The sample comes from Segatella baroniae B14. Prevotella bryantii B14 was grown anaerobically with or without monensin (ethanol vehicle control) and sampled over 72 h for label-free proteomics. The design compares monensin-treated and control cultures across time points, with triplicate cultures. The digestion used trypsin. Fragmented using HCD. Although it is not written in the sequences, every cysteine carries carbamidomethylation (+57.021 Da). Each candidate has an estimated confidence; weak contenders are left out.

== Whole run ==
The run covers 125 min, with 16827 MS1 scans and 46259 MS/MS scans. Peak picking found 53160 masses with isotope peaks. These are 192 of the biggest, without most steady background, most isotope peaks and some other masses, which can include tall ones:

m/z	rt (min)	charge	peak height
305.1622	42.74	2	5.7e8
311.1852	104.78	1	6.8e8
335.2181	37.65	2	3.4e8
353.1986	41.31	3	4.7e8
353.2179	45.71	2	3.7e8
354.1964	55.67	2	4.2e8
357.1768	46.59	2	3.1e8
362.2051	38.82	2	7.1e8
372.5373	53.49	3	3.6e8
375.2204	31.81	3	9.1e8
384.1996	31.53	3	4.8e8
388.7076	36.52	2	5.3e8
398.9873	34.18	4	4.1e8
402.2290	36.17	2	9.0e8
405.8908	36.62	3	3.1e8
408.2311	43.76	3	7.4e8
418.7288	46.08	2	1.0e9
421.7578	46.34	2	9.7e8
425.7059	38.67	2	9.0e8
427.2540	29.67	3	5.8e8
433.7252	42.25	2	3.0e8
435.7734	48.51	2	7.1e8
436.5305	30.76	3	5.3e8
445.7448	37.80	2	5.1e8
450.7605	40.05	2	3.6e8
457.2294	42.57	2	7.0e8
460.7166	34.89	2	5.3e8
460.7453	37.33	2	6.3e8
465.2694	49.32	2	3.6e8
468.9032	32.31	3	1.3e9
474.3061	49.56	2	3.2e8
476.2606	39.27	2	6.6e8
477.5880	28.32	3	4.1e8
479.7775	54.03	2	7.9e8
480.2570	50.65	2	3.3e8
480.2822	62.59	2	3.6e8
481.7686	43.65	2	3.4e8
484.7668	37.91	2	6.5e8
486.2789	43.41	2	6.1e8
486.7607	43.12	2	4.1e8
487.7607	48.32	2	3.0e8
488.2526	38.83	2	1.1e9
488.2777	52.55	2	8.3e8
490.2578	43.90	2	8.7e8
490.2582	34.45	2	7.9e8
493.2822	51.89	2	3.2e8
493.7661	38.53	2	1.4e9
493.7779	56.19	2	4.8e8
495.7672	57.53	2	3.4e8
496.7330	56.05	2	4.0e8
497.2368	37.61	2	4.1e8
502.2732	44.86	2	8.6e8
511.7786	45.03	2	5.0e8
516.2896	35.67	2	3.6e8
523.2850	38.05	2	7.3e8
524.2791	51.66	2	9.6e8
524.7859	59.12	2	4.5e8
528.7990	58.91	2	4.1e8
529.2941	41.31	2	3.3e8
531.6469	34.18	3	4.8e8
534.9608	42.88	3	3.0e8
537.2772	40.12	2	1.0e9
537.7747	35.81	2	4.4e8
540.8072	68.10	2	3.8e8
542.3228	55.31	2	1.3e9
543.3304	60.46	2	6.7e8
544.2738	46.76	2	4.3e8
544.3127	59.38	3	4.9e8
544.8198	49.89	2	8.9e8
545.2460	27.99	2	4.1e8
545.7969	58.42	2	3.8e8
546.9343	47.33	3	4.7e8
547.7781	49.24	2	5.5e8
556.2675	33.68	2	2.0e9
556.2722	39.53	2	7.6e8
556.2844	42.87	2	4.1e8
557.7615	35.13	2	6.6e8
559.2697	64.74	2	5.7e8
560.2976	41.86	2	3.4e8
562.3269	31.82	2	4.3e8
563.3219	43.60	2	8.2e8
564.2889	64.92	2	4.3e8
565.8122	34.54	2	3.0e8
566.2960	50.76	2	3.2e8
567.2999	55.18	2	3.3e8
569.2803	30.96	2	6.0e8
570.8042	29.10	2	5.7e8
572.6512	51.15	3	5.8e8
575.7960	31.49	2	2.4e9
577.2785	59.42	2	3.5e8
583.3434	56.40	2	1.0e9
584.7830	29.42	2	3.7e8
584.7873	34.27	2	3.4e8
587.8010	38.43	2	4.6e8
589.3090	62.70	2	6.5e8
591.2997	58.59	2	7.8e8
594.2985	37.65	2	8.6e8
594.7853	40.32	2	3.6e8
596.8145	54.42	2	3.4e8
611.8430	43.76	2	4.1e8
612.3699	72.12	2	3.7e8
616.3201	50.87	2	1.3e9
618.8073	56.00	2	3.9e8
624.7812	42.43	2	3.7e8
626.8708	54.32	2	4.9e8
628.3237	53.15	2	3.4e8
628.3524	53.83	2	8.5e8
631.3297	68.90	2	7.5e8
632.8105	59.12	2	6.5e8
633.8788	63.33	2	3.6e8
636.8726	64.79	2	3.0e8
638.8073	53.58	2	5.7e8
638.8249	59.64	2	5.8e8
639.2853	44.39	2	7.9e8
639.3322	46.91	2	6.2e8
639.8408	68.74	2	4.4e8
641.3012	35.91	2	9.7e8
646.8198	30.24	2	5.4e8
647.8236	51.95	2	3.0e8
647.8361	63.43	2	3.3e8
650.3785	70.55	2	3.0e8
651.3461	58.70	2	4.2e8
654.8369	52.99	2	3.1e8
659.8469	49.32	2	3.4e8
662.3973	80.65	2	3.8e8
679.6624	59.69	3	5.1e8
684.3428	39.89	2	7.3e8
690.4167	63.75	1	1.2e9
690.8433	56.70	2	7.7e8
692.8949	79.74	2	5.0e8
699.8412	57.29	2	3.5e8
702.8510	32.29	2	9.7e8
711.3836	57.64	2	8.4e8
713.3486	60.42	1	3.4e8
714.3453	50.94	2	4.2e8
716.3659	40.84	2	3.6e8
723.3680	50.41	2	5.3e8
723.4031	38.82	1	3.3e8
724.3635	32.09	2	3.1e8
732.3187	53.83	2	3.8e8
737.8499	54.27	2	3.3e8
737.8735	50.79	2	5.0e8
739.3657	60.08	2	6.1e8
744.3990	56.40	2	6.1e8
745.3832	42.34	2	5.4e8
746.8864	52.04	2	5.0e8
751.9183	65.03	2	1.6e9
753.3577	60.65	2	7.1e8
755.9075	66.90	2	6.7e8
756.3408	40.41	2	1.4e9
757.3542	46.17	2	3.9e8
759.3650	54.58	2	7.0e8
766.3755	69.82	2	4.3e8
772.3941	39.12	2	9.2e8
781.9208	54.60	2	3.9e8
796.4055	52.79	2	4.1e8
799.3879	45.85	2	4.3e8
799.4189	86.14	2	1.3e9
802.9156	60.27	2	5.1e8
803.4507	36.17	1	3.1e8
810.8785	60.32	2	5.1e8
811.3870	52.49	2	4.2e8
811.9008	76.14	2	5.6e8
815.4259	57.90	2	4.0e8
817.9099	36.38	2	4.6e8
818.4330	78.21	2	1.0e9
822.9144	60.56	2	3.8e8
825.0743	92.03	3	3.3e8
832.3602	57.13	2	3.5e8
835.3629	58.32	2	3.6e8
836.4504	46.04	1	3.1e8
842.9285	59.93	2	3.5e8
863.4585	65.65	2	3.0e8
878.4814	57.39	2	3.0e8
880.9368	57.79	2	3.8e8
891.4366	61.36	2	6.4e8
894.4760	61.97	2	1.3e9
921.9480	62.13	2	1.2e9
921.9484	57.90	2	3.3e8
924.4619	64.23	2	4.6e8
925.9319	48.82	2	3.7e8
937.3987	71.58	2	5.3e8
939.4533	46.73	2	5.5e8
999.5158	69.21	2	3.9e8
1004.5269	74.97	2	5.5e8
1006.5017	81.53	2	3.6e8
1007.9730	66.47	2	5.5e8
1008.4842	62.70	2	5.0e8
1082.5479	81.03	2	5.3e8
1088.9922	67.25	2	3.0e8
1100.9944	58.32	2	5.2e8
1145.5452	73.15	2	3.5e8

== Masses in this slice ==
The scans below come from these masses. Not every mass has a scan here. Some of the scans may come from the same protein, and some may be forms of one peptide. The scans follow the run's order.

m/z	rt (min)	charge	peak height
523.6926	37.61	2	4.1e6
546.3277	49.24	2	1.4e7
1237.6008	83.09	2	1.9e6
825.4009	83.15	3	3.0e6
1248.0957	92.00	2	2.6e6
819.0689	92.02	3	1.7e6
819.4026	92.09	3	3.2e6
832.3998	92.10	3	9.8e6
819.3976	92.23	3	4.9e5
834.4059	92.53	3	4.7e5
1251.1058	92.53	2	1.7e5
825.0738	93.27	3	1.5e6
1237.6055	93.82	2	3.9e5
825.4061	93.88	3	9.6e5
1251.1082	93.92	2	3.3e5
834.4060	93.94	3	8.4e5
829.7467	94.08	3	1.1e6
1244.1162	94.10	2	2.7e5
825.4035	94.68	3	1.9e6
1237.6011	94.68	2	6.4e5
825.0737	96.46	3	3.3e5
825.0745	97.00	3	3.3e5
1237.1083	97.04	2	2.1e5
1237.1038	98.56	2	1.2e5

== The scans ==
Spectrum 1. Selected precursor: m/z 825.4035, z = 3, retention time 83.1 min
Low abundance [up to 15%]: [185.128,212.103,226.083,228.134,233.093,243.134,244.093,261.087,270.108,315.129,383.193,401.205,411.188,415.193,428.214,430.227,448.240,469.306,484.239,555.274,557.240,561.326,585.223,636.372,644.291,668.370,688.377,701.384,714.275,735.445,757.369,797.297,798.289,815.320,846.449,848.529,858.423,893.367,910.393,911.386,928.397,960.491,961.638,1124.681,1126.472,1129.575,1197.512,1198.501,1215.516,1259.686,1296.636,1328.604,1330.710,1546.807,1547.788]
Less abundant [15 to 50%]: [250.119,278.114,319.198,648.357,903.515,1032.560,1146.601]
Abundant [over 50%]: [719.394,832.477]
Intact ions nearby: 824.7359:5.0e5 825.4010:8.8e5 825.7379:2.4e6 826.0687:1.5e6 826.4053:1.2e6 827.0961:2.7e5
Peptide call: NYSGYETLN(+0.98)TALNEAIASLETAK (0.95)
From: Putative lipoprotein (PBR_0668, D8DZR1, Segatella baroniae)
What each peak is: y7+ 719.394 | y8+ 832.477 | y9+ 903.515 | y6+ 648.357 | a2+ 250.119 | y11+ 1146.601 | y10+ 1032.560 | b2+ 278.114 | y3+ 319.198 | y4+ 448.240 | int. NE 244.093 | y5+ 561.326 | int. NEA 315.129 | b8-NH3+ 911.386 | b11-H2O+ 1197.512 | b8+ 928.397 | b11+ 1215.516 | b2-NH3+ 261.087 | y12+ 1259.686 | b8-H2O+ 910.393 | y13+ 1330.710 | int. NE-H2O 226.083 | y15+ 1546.807 | int. LN(+0.98)TA 401.205 | int. LN 228.134 | b7+ 815.320 | y7-H2O+ 701.384 | b7-NH3+ 798.289 | int. ALNE 428.214 | int. AL 185.128 | y11-NH3+ 1129.575 | b10-H2O+ 1126.472 | b6+ 714.275 | b12+ 1328.604 | int. LE 243.134 | b11-NH3+ 1198.501 | y4-H2O+ 430.227

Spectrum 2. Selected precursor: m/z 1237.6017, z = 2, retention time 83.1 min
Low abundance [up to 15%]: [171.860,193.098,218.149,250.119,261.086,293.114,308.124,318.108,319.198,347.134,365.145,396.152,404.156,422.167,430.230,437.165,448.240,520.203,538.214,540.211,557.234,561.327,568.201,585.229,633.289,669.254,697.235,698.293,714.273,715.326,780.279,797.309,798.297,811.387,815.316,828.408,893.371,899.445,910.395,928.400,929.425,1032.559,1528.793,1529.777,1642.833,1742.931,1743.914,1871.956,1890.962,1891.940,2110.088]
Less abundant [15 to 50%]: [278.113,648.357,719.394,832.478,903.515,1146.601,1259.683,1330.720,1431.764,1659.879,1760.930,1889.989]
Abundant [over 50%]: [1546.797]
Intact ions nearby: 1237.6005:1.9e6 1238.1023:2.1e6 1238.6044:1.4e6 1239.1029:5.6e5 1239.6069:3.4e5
The same neutral mass as scan 1, at another charge and at about the same time. Recurring here: scan 1's y7+, y8+, y9+, y10+, y11+, y12+, y13+ and y15+.
Peptide call: NYSGYETLN(+0.98)TALNEAIASLETAK (0.99)
From: Putative lipoprotein (PBR_0668, D8DZR1, Segatella baroniae)
What each peak is: y15+ 1546.797 | y7+ 719.394 | y13+ 1330.720 | y16+ 1659.879 | y17+ 1760.930 | y11+ 1146.601 | y6+ 648.357 | y14+ 1431.764 | y12+ 1259.683 | b2+ 278.113 | y8+ 832.478 | y9+ 903.515 | a2+ 250.119 | y4+ 448.240 | y3+ 319.198 | y5+ 561.327 | y10+ 1032.559 | y15-NH3+ 1529.777 | a5+ 557.234 | b6+ 714.273 | b8-H2O+ 910.395 | b8+ 928.400 | b4-H2O+ 404.156 | b7-NH3+ 798.297 | b5+ 585.229 | b7+ 815.316 | y15-H2O+ 1528.793 | b7-H2O+ 797.309 | b5-NH3+ 568.201 | y18-H2O+ 1871.956 | int. YSG 308.124 | b4+ 422.167 | int. SGYE 437.165 | b2-NH3+ 261.086 | y17-NH3+ 1743.914 | int. YE 293.114 | b3-H2O+ 347.134 | y17-H2O+ 1742.931 | b3+ 365.145 | y2+ 218.149 | y4-H2O+ 430.230

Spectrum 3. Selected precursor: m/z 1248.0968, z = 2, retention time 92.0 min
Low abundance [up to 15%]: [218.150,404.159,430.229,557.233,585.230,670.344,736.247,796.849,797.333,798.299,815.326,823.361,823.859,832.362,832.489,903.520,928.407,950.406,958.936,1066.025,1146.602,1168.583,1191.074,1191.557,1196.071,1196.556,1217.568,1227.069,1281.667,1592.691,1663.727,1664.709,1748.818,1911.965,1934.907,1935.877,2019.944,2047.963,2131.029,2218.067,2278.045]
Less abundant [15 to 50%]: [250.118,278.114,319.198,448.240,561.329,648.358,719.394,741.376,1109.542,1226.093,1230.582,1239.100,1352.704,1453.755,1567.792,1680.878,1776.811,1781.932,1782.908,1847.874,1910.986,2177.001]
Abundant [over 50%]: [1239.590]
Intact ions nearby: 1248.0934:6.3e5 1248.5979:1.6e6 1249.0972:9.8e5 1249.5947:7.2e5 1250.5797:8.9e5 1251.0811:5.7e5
Compared with scan 2, this peptide measures about 20.99 Da heavier. The peaks in common include scan 2's y2+, y3+, y4+, y5+, y6+, y7+, y8+ and y9+. Shifted by that mass: that scan's y15+ to 1567.792, y16+ to 1680.878, y17+ to 1781.932.
Peptide call: NYSGYETLNTALNEAIASLETAK plus a sodium ion in place of a proton (+21.982 Da), site not determined (0.90)
From: Putative lipoprotein (PBR_0668, D8DZR1, Segatella baroniae)
What each peak is: prec-NH3++ 1239.590 | y3+ 319.198 | prec-H2O++ 1239.100 | y7+ 719.394 | y15+ 1567.792 | y4+ 448.240 | y6+ 648.358 | y21++ 1109.542 | b20+ 2177.001 | y17+ 1781.932 | a2+ 250.118 | b2+ 278.114 | b16+ 1776.811 | y16+ 1680.878 | y13+ 1352.704 | y18+ 1910.986 | y14+ 1453.755 | y5+ 561.329 | y9+ 903.520 | b14+ 1592.691 | a16+ 1748.818 | b15+ 1663.727 | y11+ 1168.583 | y2+ 218.150 | b19+ 2047.963 | y12+ 1281.667 | y4-H2O+ 430.229 | y20++ 1066.025 | y8+ 832.489 | a5+ 557.233 | y22++ 1191.074 | b4-H2O+ 404.159 | b5+ 585.230 | y21+ 2218.067 | y20+ 2131.029 | b7+ 815.326 | b21+ 2278.045 | b7-NH3+ 798.299 | b8+ 928.407

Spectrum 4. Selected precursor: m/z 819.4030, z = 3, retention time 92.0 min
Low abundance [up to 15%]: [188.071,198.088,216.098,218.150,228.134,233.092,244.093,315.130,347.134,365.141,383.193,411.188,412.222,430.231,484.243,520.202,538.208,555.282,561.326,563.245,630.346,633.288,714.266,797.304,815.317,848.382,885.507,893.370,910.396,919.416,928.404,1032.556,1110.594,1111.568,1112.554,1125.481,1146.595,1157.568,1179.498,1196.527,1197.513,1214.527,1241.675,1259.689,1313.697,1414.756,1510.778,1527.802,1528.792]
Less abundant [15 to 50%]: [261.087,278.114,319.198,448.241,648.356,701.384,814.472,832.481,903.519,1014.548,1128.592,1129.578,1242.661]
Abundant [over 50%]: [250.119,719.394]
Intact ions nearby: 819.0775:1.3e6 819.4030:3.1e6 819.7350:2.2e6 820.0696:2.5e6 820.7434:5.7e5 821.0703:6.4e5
Relative to scan 1, the neutral mass is about 18.00 Da lighter. The peaks in common include that scan's y3+, y4+, y5+, y6+, y7+, y8+, y9+ and y10+. Moved by the same mass: that scan's y15+ to 1528.792.
Peptide call: NYSGYETLNTALN(-17.03)EAIASLETAK (0.70); alternatively another sequence or form (0.30)
From: Putative lipoprotein (PBR_0668, D8DZR1, Segatella baroniae), if the peptide is right
What each peak is: y7+ 719.394 | a2+ 250.119 | y8+ 832.481 | y6+ 648.356 | b2+ 278.114 | y12+ 1242.661 | y11+ 1129.578 | y7-H2O+ 701.384 | y9+ 903.519 | y3+ 319.198 | y10-H2O+ 1014.548 | y8-H2O+ 814.472 | b2-NH3+ 261.087 | y4+ 448.241 | y15+ 1528.792 | y6-H2O+ 630.346 | y10+ 1032.556 | y9-H2O+ 885.507 | y13+ 1313.697 | y5+ 561.326 | b8-H2O+ 910.396 | y4-H2O+ 430.231 | y14+ 1414.756 | int. TALN(-17.03) 383.193 | y11-H2O+ 1111.568 | b7-H2O+ 797.304 | b11-NH3+ 1197.513 | b3+ 365.141 | y11-NH3+ 1112.554 | b3-H2O+ 347.134 | b7+ 815.317 | int. NT 216.098 | y2+ 218.150 | b11-H2O+ 1196.527 | int. NT-H2O 198.088 | b8+ 928.404 | y15-H2O+ 1510.778 | int. LN 228.134 | int. ALN(-17.03)E 411.188 | b6+ 714.266 | b10-H2O+ 1125.481 | b11+ 1214.527

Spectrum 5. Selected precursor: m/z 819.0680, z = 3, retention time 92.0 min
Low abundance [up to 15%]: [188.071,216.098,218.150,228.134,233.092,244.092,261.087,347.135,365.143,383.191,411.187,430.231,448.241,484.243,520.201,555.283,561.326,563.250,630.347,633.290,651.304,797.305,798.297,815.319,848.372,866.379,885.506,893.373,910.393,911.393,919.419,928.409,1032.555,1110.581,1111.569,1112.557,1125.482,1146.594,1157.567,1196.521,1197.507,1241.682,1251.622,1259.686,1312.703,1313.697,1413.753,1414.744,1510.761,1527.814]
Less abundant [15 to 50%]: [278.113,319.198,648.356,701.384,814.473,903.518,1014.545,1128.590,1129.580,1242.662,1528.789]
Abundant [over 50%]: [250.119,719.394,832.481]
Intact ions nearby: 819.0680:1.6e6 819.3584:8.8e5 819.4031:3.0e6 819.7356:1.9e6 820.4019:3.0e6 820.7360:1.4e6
Compared with scan 1, the neutral mass is about 19.01 Da lighter. The peaks in common include scan 1's y5+, y6+, y7+, y8+, y9+, y10+, y11+ and y12+. Shifted by that mass: that scan's b11+ to 1196.521, y15+ to 1527.814.
Peptide call: NYSGYETLNT(-18.01)ALNEAIASLETAK (0.70); alternatively NYSGYETLNTALNE(-18.01)AIASLETAK (0.10); alternatively another sequence or form (0.20)
The doubt is over which residue is modified.
From: Putative lipoprotein (PBR_0668, D8DZR1, Segatella baroniae)
What each peak is, taking the likeliest candidate: y7+ 719.394 | a2+ 250.119 | y8+ 832.481 | y6+ 648.356 | b2+ 278.113 | y7-H2O+ 701.384 | y12-NH3+ 1242.662 | y11-NH3+ 1129.580 | y9+ 903.518 | y3+ 319.198 | y11-H2O+ 1128.590 | y10-H2O+ 1014.545 | y8-H2O+ 814.473 | y11+ 1146.594 | y9-H2O+ 885.506 | b2-NH3+ 261.087 | y4+ 448.241 | y10+ 1032.555 | y12++ 630.347 | y5+ 561.326 | y13-NH3+ 1313.697 | y15+ 1527.814 | y4-H2O+ 430.231 | y12-H2O+ 1241.682 | b8-NH3+ 911.393 | b8-H2O+ 910.393 | b8+ 928.409 | b11+ 1196.521 | int. NE-CO 216.098 | b3+ 365.143 | b3-H2O+ 347.135 | y12+ 1259.686 | b7-H2O+ 797.305 | int. NE 244.092 | y13-H2O+ 1312.703 | y15-NH3+ 1510.761 | b7-NH3+ 798.297 | b10+ 1125.482 | y2+ 218.150 | y14+ 1413.753 | int. LN 228.134 | b7+ 815.319

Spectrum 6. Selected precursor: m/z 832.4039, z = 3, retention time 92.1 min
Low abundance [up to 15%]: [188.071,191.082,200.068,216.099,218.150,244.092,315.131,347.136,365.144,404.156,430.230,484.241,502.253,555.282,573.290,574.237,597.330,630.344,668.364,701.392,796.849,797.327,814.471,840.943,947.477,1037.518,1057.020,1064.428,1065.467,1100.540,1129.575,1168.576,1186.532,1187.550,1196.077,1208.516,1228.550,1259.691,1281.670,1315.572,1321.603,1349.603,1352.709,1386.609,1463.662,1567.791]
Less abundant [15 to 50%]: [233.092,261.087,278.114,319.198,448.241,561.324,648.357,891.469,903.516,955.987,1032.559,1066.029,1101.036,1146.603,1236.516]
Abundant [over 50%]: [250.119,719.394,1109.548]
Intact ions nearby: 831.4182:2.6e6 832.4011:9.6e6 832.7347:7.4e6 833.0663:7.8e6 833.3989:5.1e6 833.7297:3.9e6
Peptide call: unassigned

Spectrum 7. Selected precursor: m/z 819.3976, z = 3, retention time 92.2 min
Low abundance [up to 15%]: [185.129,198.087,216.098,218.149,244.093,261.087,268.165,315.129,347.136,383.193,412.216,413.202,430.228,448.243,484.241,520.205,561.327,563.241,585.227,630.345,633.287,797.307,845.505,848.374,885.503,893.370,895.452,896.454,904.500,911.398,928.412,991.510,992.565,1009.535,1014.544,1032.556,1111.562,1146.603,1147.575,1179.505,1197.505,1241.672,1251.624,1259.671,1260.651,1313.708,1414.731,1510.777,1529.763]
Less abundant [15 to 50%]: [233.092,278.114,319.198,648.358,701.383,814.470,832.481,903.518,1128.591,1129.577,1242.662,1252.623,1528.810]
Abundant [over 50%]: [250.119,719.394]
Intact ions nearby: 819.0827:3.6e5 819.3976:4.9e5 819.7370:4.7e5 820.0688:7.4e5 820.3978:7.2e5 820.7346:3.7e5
Peptide call: no reliable match

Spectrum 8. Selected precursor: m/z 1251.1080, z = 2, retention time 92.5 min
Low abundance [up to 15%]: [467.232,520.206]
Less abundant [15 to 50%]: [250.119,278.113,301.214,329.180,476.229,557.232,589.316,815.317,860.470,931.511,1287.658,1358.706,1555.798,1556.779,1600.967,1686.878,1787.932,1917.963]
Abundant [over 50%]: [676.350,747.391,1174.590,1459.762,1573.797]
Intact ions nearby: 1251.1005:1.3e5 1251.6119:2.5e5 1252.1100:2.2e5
Relative to scan 3, the neutral mass is about 6.02 Da heavier. Shared peaks include scan 3's b2+ and b7+. Shifted by that mass: that scan's y11+ to 1174.590, y13+ to 1358.706, y14+ to 1459.762, y15+ to 1573.797, y16+ to 1686.878.
Peptide call: NYSGYETLNTALNEAIASLET(+27.99)AK (0.85); alternatively another sequence or form (0.15)
From: Putative lipoprotein (PBR_0668, D8DZR1, Segatella baroniae)
What each peak is: y15+ 1573.797 | y7+ 747.391 | y14+ 1459.762 | y6+ 676.350 | y11+ 1174.590 | y17+ 1787.932 | y13+ 1358.706 | y12+ 1287.658 | a2+ 250.119 | y9+ 931.511 | y16+ 1686.878 | b2+ 278.113 | y8+ 860.470 | y15-H2O+ 1555.798 | y5+ 589.316 | y15-NH3+ 1556.779 | b7+ 815.317 | y4+ 476.229 | y3-H2O+ 329.180

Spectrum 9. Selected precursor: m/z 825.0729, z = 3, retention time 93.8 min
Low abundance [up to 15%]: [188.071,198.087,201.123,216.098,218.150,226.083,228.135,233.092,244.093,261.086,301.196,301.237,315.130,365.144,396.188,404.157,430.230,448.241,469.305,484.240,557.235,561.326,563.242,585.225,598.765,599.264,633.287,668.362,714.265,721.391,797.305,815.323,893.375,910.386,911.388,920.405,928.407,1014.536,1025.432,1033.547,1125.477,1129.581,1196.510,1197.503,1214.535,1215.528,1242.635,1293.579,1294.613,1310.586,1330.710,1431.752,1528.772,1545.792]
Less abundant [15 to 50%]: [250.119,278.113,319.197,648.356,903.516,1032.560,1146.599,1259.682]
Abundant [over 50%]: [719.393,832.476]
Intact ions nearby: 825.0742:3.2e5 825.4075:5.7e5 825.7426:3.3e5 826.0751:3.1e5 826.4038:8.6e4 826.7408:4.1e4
Compared with scan 1, this peptide measures about 0.99 Da lighter. Recurring here: that scan's y6+, y7+, y8+, y9+, y10+, y11+, y12+ and y13+. Moved by the same mass: that scan's b11+ to 1214.535, y15+ to 1545.792.
Peptide call: NYSGYETLNTALNEAIASLETAK (0.99)
From: Putative lipoprotein (PBR_0668, D8DZR1, Segatella baroniae)
What each peak is: y7+ 719.393 | y8+ 832.476 | y9+ 903.516 | y6+ 648.356 | a2+ 250.119 | y11+ 1146.599 | b2+ 278.113 | y10+ 1032.560 | y12+ 1259.682 | y3+ 319.197 | int. NE 244.093 | y5+ 561.326 | y4+ 448.241 | int. NEA 315.130 | y4-H2O+ 430.230 | b8+ 928.407 | b8-NH3+ 911.388 | y13+ 1330.710 | y11-NH3+ 1129.581 | b11-NH3+ 1197.503 | int. NE-H2O 226.083 | b7+ 815.323 | b2-NH3+ 261.086 | b5+ 585.225 | int. LN 228.135 | b3+ 365.144 | y10-H2O+ 1014.536 | b6+ 714.265 | b7-H2O+ 797.305 | int. NT 216.098 | b11-H2O+ 1196.510 | y14+ 1431.752 | b4-H2O+ 404.157 | b10-H2O+ 1125.477 | y15-NH3+ 1528.772 | b8-H2O+ 910.386 | b9-NH3+ 1025.432 | int. NT-H2O 198.087 | y15+ 1545.792 | y12-NH3+ 1242.635 | b11+ 1214.535 | a5+ 557.235 | y2-NH3+ 201.123 | y2+ 218.150 | b12-NH3+ 1310.586

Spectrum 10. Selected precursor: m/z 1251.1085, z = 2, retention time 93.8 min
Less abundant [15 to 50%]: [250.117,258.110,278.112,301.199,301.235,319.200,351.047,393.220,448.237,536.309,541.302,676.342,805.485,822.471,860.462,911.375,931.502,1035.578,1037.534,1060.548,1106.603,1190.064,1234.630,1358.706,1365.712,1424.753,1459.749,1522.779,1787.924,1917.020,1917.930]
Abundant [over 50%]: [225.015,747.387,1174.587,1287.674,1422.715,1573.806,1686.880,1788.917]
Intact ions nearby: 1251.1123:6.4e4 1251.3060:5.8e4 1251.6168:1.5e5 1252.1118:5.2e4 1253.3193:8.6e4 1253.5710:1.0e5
The same precursor as scan 8. A modification may sit on another residue here, which would move the fragments between the two sites. The peaks in common include that scan's y9+, y11+, y12+, y13+, y14+, y15+, y16+ and y17+.
Peptide call: NYSGYETLNTALNEAIAS(+27.99)LETAK (0.85); alternatively another sequence or form (0.15)
From: Putative lipoprotein (PBR_0668, D8DZR1, Segatella baroniae)
What each peak is: y15+ 1573.806 | y7+ 747.387 | y12+ 1287.674 | y17+ iso1 1788.917 | y11+ 1174.587 | y16+ 1686.880 | y13+ 1358.706 | y17+ 1787.924 | y14+ 1459.749 | y9+ 931.502 | b2+ 278.112 | y10+ 1060.548 | b8-NH3+ 911.375 | y6+ 676.342 | a2+ 250.117 | y8+ 860.462 | y4+ 448.237 | y3+ 319.200

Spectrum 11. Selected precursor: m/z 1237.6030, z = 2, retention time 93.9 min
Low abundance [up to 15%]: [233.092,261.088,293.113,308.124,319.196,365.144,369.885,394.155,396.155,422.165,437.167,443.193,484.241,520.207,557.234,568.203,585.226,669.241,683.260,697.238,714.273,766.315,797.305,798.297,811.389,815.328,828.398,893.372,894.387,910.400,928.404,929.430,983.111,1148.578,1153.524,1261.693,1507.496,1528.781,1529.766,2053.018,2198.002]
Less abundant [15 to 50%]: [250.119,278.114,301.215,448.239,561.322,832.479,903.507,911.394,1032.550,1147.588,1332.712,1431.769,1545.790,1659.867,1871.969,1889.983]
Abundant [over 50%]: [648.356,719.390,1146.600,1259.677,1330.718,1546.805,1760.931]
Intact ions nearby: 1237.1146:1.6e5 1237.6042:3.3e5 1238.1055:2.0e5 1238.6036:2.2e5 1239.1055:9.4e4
The same precursor as scan 2, but 11 min later. Shared peaks include that scan's y10+, y11+, y12+, y13+, y14+, y15+, y16+ and y17+.
Peptide call: NYSGYETLN(+0.98)TALNEAIASLETAK (0.99)
From: Putative lipoprotein (PBR_0668, D8DZR1, Segatella baroniae)
What each peak is: y15+ 1546.805 | y7+ 719.390 | y12+ 1259.677 | y11+ 1146.600 | y17+ 1760.931 | y13+ 1330.718 | y6+ 648.356 | y14+ 1431.769 | y18+ 1889.983 | y16+ 1659.867 | y8+ 832.479 | b2+ 278.114 | y9+ 903.507 | a2+ 250.119 | y10+ 1032.550 | y5+ 561.322 | y18-H2O+ 1871.969 | y4+ 448.239 | b6-NH3+ 697.238 | y15-NH3+ 1529.766 | b8+ 928.404 | b5-NH3+ 568.203 | y15-H2O+ 1528.781 | b7-H2O+ 797.305 | b7-NH3+ 798.297 | b8-H2O+ 910.400 | y3+ 319.196 | b6+ 714.273 | int. SGYE 437.167 | int. YSG 308.124 | int. YE 293.113 | a5+ 557.234 | b2-NH3+ 261.088 | b5+ 585.226 | y19+ 2053.018 | b7+ 815.328 | b3+ 365.144 | b4+ 422.165

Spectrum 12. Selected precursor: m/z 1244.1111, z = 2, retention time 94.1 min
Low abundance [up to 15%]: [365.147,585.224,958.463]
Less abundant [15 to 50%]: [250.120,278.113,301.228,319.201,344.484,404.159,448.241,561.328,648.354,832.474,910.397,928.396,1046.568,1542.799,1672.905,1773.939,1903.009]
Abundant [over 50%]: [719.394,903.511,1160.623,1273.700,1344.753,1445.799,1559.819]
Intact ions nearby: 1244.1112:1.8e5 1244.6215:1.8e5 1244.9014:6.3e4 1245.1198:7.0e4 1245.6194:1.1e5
Compared with scan 9, the neutral mass is about 14.01 Da heavier. The peaks in common include scan 9's b8+, y3+, y4+, y5+, y6+, y7+, y8+ and y9+. Moved by the same mass: scan 9's y10+ to 1046.568, y11+ to 1160.623, y12+ to 1273.700, y15+ to 1559.819.
Peptide call: NYSGYETLNTALNE(+14.02)AIASLETAK (0.90)
From: Putative lipoprotein (PBR_0668, D8DZR1, Segatella baroniae)
What each peak is: y15+ 1559.819 | y7+ 719.394 | y11+ 1160.623 | y12+ 1273.700 | y14+ 1445.799 | y13+ 1344.753 | y9+ 903.511 | y16+ 1672.905 | y17+ 1773.939 | y6+ 648.354 | y8+ 832.474 | b2+ 278.113 | y15-NH3+ 1542.799 | y10+ 1046.568 | y18+ 1903.009 | b8-H2O+ 910.397 | y4+ 448.241 | y3+ 319.201 | b4-H2O+ 404.159 | y5+ 561.328 | b8+ 928.396 | a2+ 250.120 | b3+ 365.147 | b5+ 585.224

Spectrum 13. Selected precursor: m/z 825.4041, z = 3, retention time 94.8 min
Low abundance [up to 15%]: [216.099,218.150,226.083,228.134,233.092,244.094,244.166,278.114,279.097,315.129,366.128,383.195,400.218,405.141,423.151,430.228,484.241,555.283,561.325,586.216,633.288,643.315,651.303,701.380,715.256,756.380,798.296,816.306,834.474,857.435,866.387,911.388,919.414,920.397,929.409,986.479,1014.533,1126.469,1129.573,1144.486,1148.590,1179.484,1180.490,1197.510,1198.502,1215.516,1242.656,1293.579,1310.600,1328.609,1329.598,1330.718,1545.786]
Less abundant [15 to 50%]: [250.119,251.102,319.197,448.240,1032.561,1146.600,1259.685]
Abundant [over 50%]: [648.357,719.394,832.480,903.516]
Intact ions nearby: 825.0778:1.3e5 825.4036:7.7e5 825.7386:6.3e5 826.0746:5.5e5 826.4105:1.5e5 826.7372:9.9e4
Same neutral mass as scan 11, in a different charge state. A modification may sit on another residue here, which would move the fragments between the two sites. Recurring here: that scan's y6+, y7+, y8+, y9+, y10+, y11+, y12+ and y13+.
Peptide call: N(+0.98)YSGYETLNTALNEAIASLETAK (0.98)
From: Putative lipoprotein (PBR_0668, D8DZR1, Segatella baroniae)
What each peak is: y7+ 719.394 | y8+ 832.480 | y9+ 903.516 | y6+ 648.357 | a2+ 251.102 | y11+ 1146.600 | y10+ 1032.561 | y12+ 1259.685 | y3+ 319.197 | y4+ 448.240 | b2+ 279.097 | y5+ 561.325 | int. NE 244.094 | int. NEA 315.129 | int. LN 228.134 | y13+ 1330.718 | b11-NH3+ 1198.502 | b11-H2O+ 1197.510 | b5+ 586.216 | b8-H2O+ 911.388 | y4-H2O+ 430.228 | int. NT 216.099 | b4-H2O+ 405.141 | int. NE-H2O 226.083 | y7-H2O+ 701.380 | b7+ 816.306 | b7-H2O+ 798.296 | y2+ 218.150 | b4+ 423.151 | b3+ 366.128 | b6+ 715.256 | int. LNTA 400.218 | b10+ 1144.486 | b11+ 1215.516 | y11-NH3+ 1129.573 | b12-H2O+ 1310.600 | b10-H2O+ 1126.469 | y12-NH3+ 1242.656 | b12+ 1328.609

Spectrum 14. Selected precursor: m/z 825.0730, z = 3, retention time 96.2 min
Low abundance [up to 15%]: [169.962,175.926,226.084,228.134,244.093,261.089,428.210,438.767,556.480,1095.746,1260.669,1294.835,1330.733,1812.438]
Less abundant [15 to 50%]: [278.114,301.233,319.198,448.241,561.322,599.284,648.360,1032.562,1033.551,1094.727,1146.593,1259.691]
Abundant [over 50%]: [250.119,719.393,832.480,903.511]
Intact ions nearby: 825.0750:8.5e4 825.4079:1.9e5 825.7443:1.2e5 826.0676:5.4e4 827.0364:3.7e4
The same precursor as scan 9, but 2 min later. Shared peaks include that scan's y6+, y7+, y8+, y9+, y10+, y11+, y12+ and y13+.
Peptide call: NYSGYETLNTALNEAIASLETAK (0.99)
From: Putative lipoprotein (PBR_0668, D8DZR1, Segatella baroniae)
What each peak is: y7+ 719.393 | a2+ 250.119 | y8+ 832.480 | y9+ 903.511 | y6+ 648.360 | y11+ 1146.593 | b2+ 278.114 | y10+ 1032.562 | y3+ 319.198 | y5+ 561.322 | y12+ 1259.691 | y4+ 448.241 | int. NE 244.093 | y13+ 1330.733 | int. LN 228.134 | b2-NH3+ 261.089 | int. NE-H2O 226.084

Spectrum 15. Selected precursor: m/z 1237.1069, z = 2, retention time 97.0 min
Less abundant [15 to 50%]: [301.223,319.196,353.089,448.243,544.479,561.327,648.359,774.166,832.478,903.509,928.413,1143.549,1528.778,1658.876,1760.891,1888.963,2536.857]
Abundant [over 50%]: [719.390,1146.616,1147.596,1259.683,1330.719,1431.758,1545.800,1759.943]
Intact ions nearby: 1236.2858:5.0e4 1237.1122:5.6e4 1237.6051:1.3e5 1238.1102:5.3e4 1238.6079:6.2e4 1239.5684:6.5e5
The same neutral mass as scan 14, in a different charge state. Recurring here: that scan's y5+, y6+, y7+, y8+, y9+, y11+, y12+ and y13+.
Peptide call: NYSGYETLNTALNEAIASLETAK (0.99)
From: Putative lipoprotein (PBR_0668, D8DZR1, Segatella baroniae)
What each peak is: y15+ 1545.800 | y11+ 1146.616 | y13+ 1330.719 | y7+ 719.390 | y12+ 1259.683 | y17+ 1759.943 | y14+ 1431.758 | y18+ 1888.963 | y6+ 648.359 | y8+ 832.478 | y9+ 903.509 | y16+ 1658.876 | y4+ 448.243 | y15-NH3+ 1528.778 | b8+ 928.413 | y3+ 319.196 | y5+ 561.327

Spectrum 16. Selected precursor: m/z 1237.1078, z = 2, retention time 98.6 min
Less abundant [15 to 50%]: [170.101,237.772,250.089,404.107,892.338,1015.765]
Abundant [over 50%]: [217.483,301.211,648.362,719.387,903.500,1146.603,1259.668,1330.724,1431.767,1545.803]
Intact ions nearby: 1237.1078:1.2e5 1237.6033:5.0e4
Same precursor as scan 15, but 2 min later. The peaks in common include that scan's y6+, y7+, y9+, y11+, y12+, y13+, y14+ and y15+.
Peptide call: NYSGYETLNTALNEAIASLETAK (0.90)
From: Putative lipoprotein (PBR_0668, D8DZR1, Segatella baroniae)
What each peak is: y15+ 1545.803 | y6+ 648.362 | y12+ 1259.668 | y7+ 719.387 | y13+ 1330.724 | y14+ 1431.767 | y9+ 903.500 | y11+ 1146.603

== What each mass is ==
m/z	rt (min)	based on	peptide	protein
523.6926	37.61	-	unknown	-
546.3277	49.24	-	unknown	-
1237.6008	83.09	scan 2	NYSGYETLN(+0.98)TALNEAIASLETAK	Putative lipoprotein (D8DZR1)
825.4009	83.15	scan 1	NYSGYETLN(+0.98)TALNEAIASLETAK	Putative lipoprotein (D8DZR1)
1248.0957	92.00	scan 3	NYSGYETLNTALNEAIASLETAK with a sodium ion in place of a proton (+21.982 Da) (unlocalised)	Putative lipoprotein (D8DZR1)
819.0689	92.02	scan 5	NYSGYETLNT(-18.01)ALNEAIASLETAK (site uncertain)	Putative lipoprotein (D8DZR1)
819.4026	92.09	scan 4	NYSGYETLNTALN(-17.03)EAIASLETAK (uncertain)	Putative lipoprotein (D8DZR1), if the peptide is right
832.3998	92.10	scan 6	unknown	-
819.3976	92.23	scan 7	unknown	-
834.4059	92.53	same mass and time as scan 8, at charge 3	NYSGYETLNTALNEAIASLET(+27.99)AK	Putative lipoprotein (D8DZR1)
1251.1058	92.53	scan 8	NYSGYETLNTALNEAIASLET(+27.99)AK	Putative lipoprotein (D8DZR1)
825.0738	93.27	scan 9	NYSGYETLNTALNEAIASLETAK	Putative lipoprotein (D8DZR1)
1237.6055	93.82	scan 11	NYSGYETLN(+0.98)TALNEAIASLETAK	Putative lipoprotein (D8DZR1)
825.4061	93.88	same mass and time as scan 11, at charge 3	NYSGYETLN(+0.98)TALNEAIASLETAK	Putative lipoprotein (D8DZR1)
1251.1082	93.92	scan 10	NYSGYETLNTALNEAIAS(+27.99)LETAK	Putative lipoprotein (D8DZR1)
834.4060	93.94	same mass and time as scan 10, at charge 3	NYSGYETLNTALNEAIAS(+27.99)LETAK	Putative lipoprotein (D8DZR1)
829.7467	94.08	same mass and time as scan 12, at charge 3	NYSGYETLNTALNE(+14.02)AIASLETAK	Putative lipoprotein (D8DZR1)
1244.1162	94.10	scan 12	NYSGYETLNTALNE(+14.02)AIASLETAK	Putative lipoprotein (D8DZR1)
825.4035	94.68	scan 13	N(+0.98)YSGYETLNTALNEAIASLETAK	Putative lipoprotein (D8DZR1)
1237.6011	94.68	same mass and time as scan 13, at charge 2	N(+0.98)YSGYETLNTALNEAIASLETAK	Putative lipoprotein (D8DZR1)
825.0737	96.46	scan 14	NYSGYETLNTALNEAIASLETAK	Putative lipoprotein (D8DZR1)
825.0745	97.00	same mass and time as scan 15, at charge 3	NYSGYETLNTALNEAIASLETAK	Putative lipoprotein (D8DZR1)
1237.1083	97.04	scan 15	NYSGYETLNTALNEAIASLETAK	Putative lipoprotein (D8DZR1)
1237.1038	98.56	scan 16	NYSGYETLNTALNEAIASLETAK	Putative lipoprotein (D8DZR1)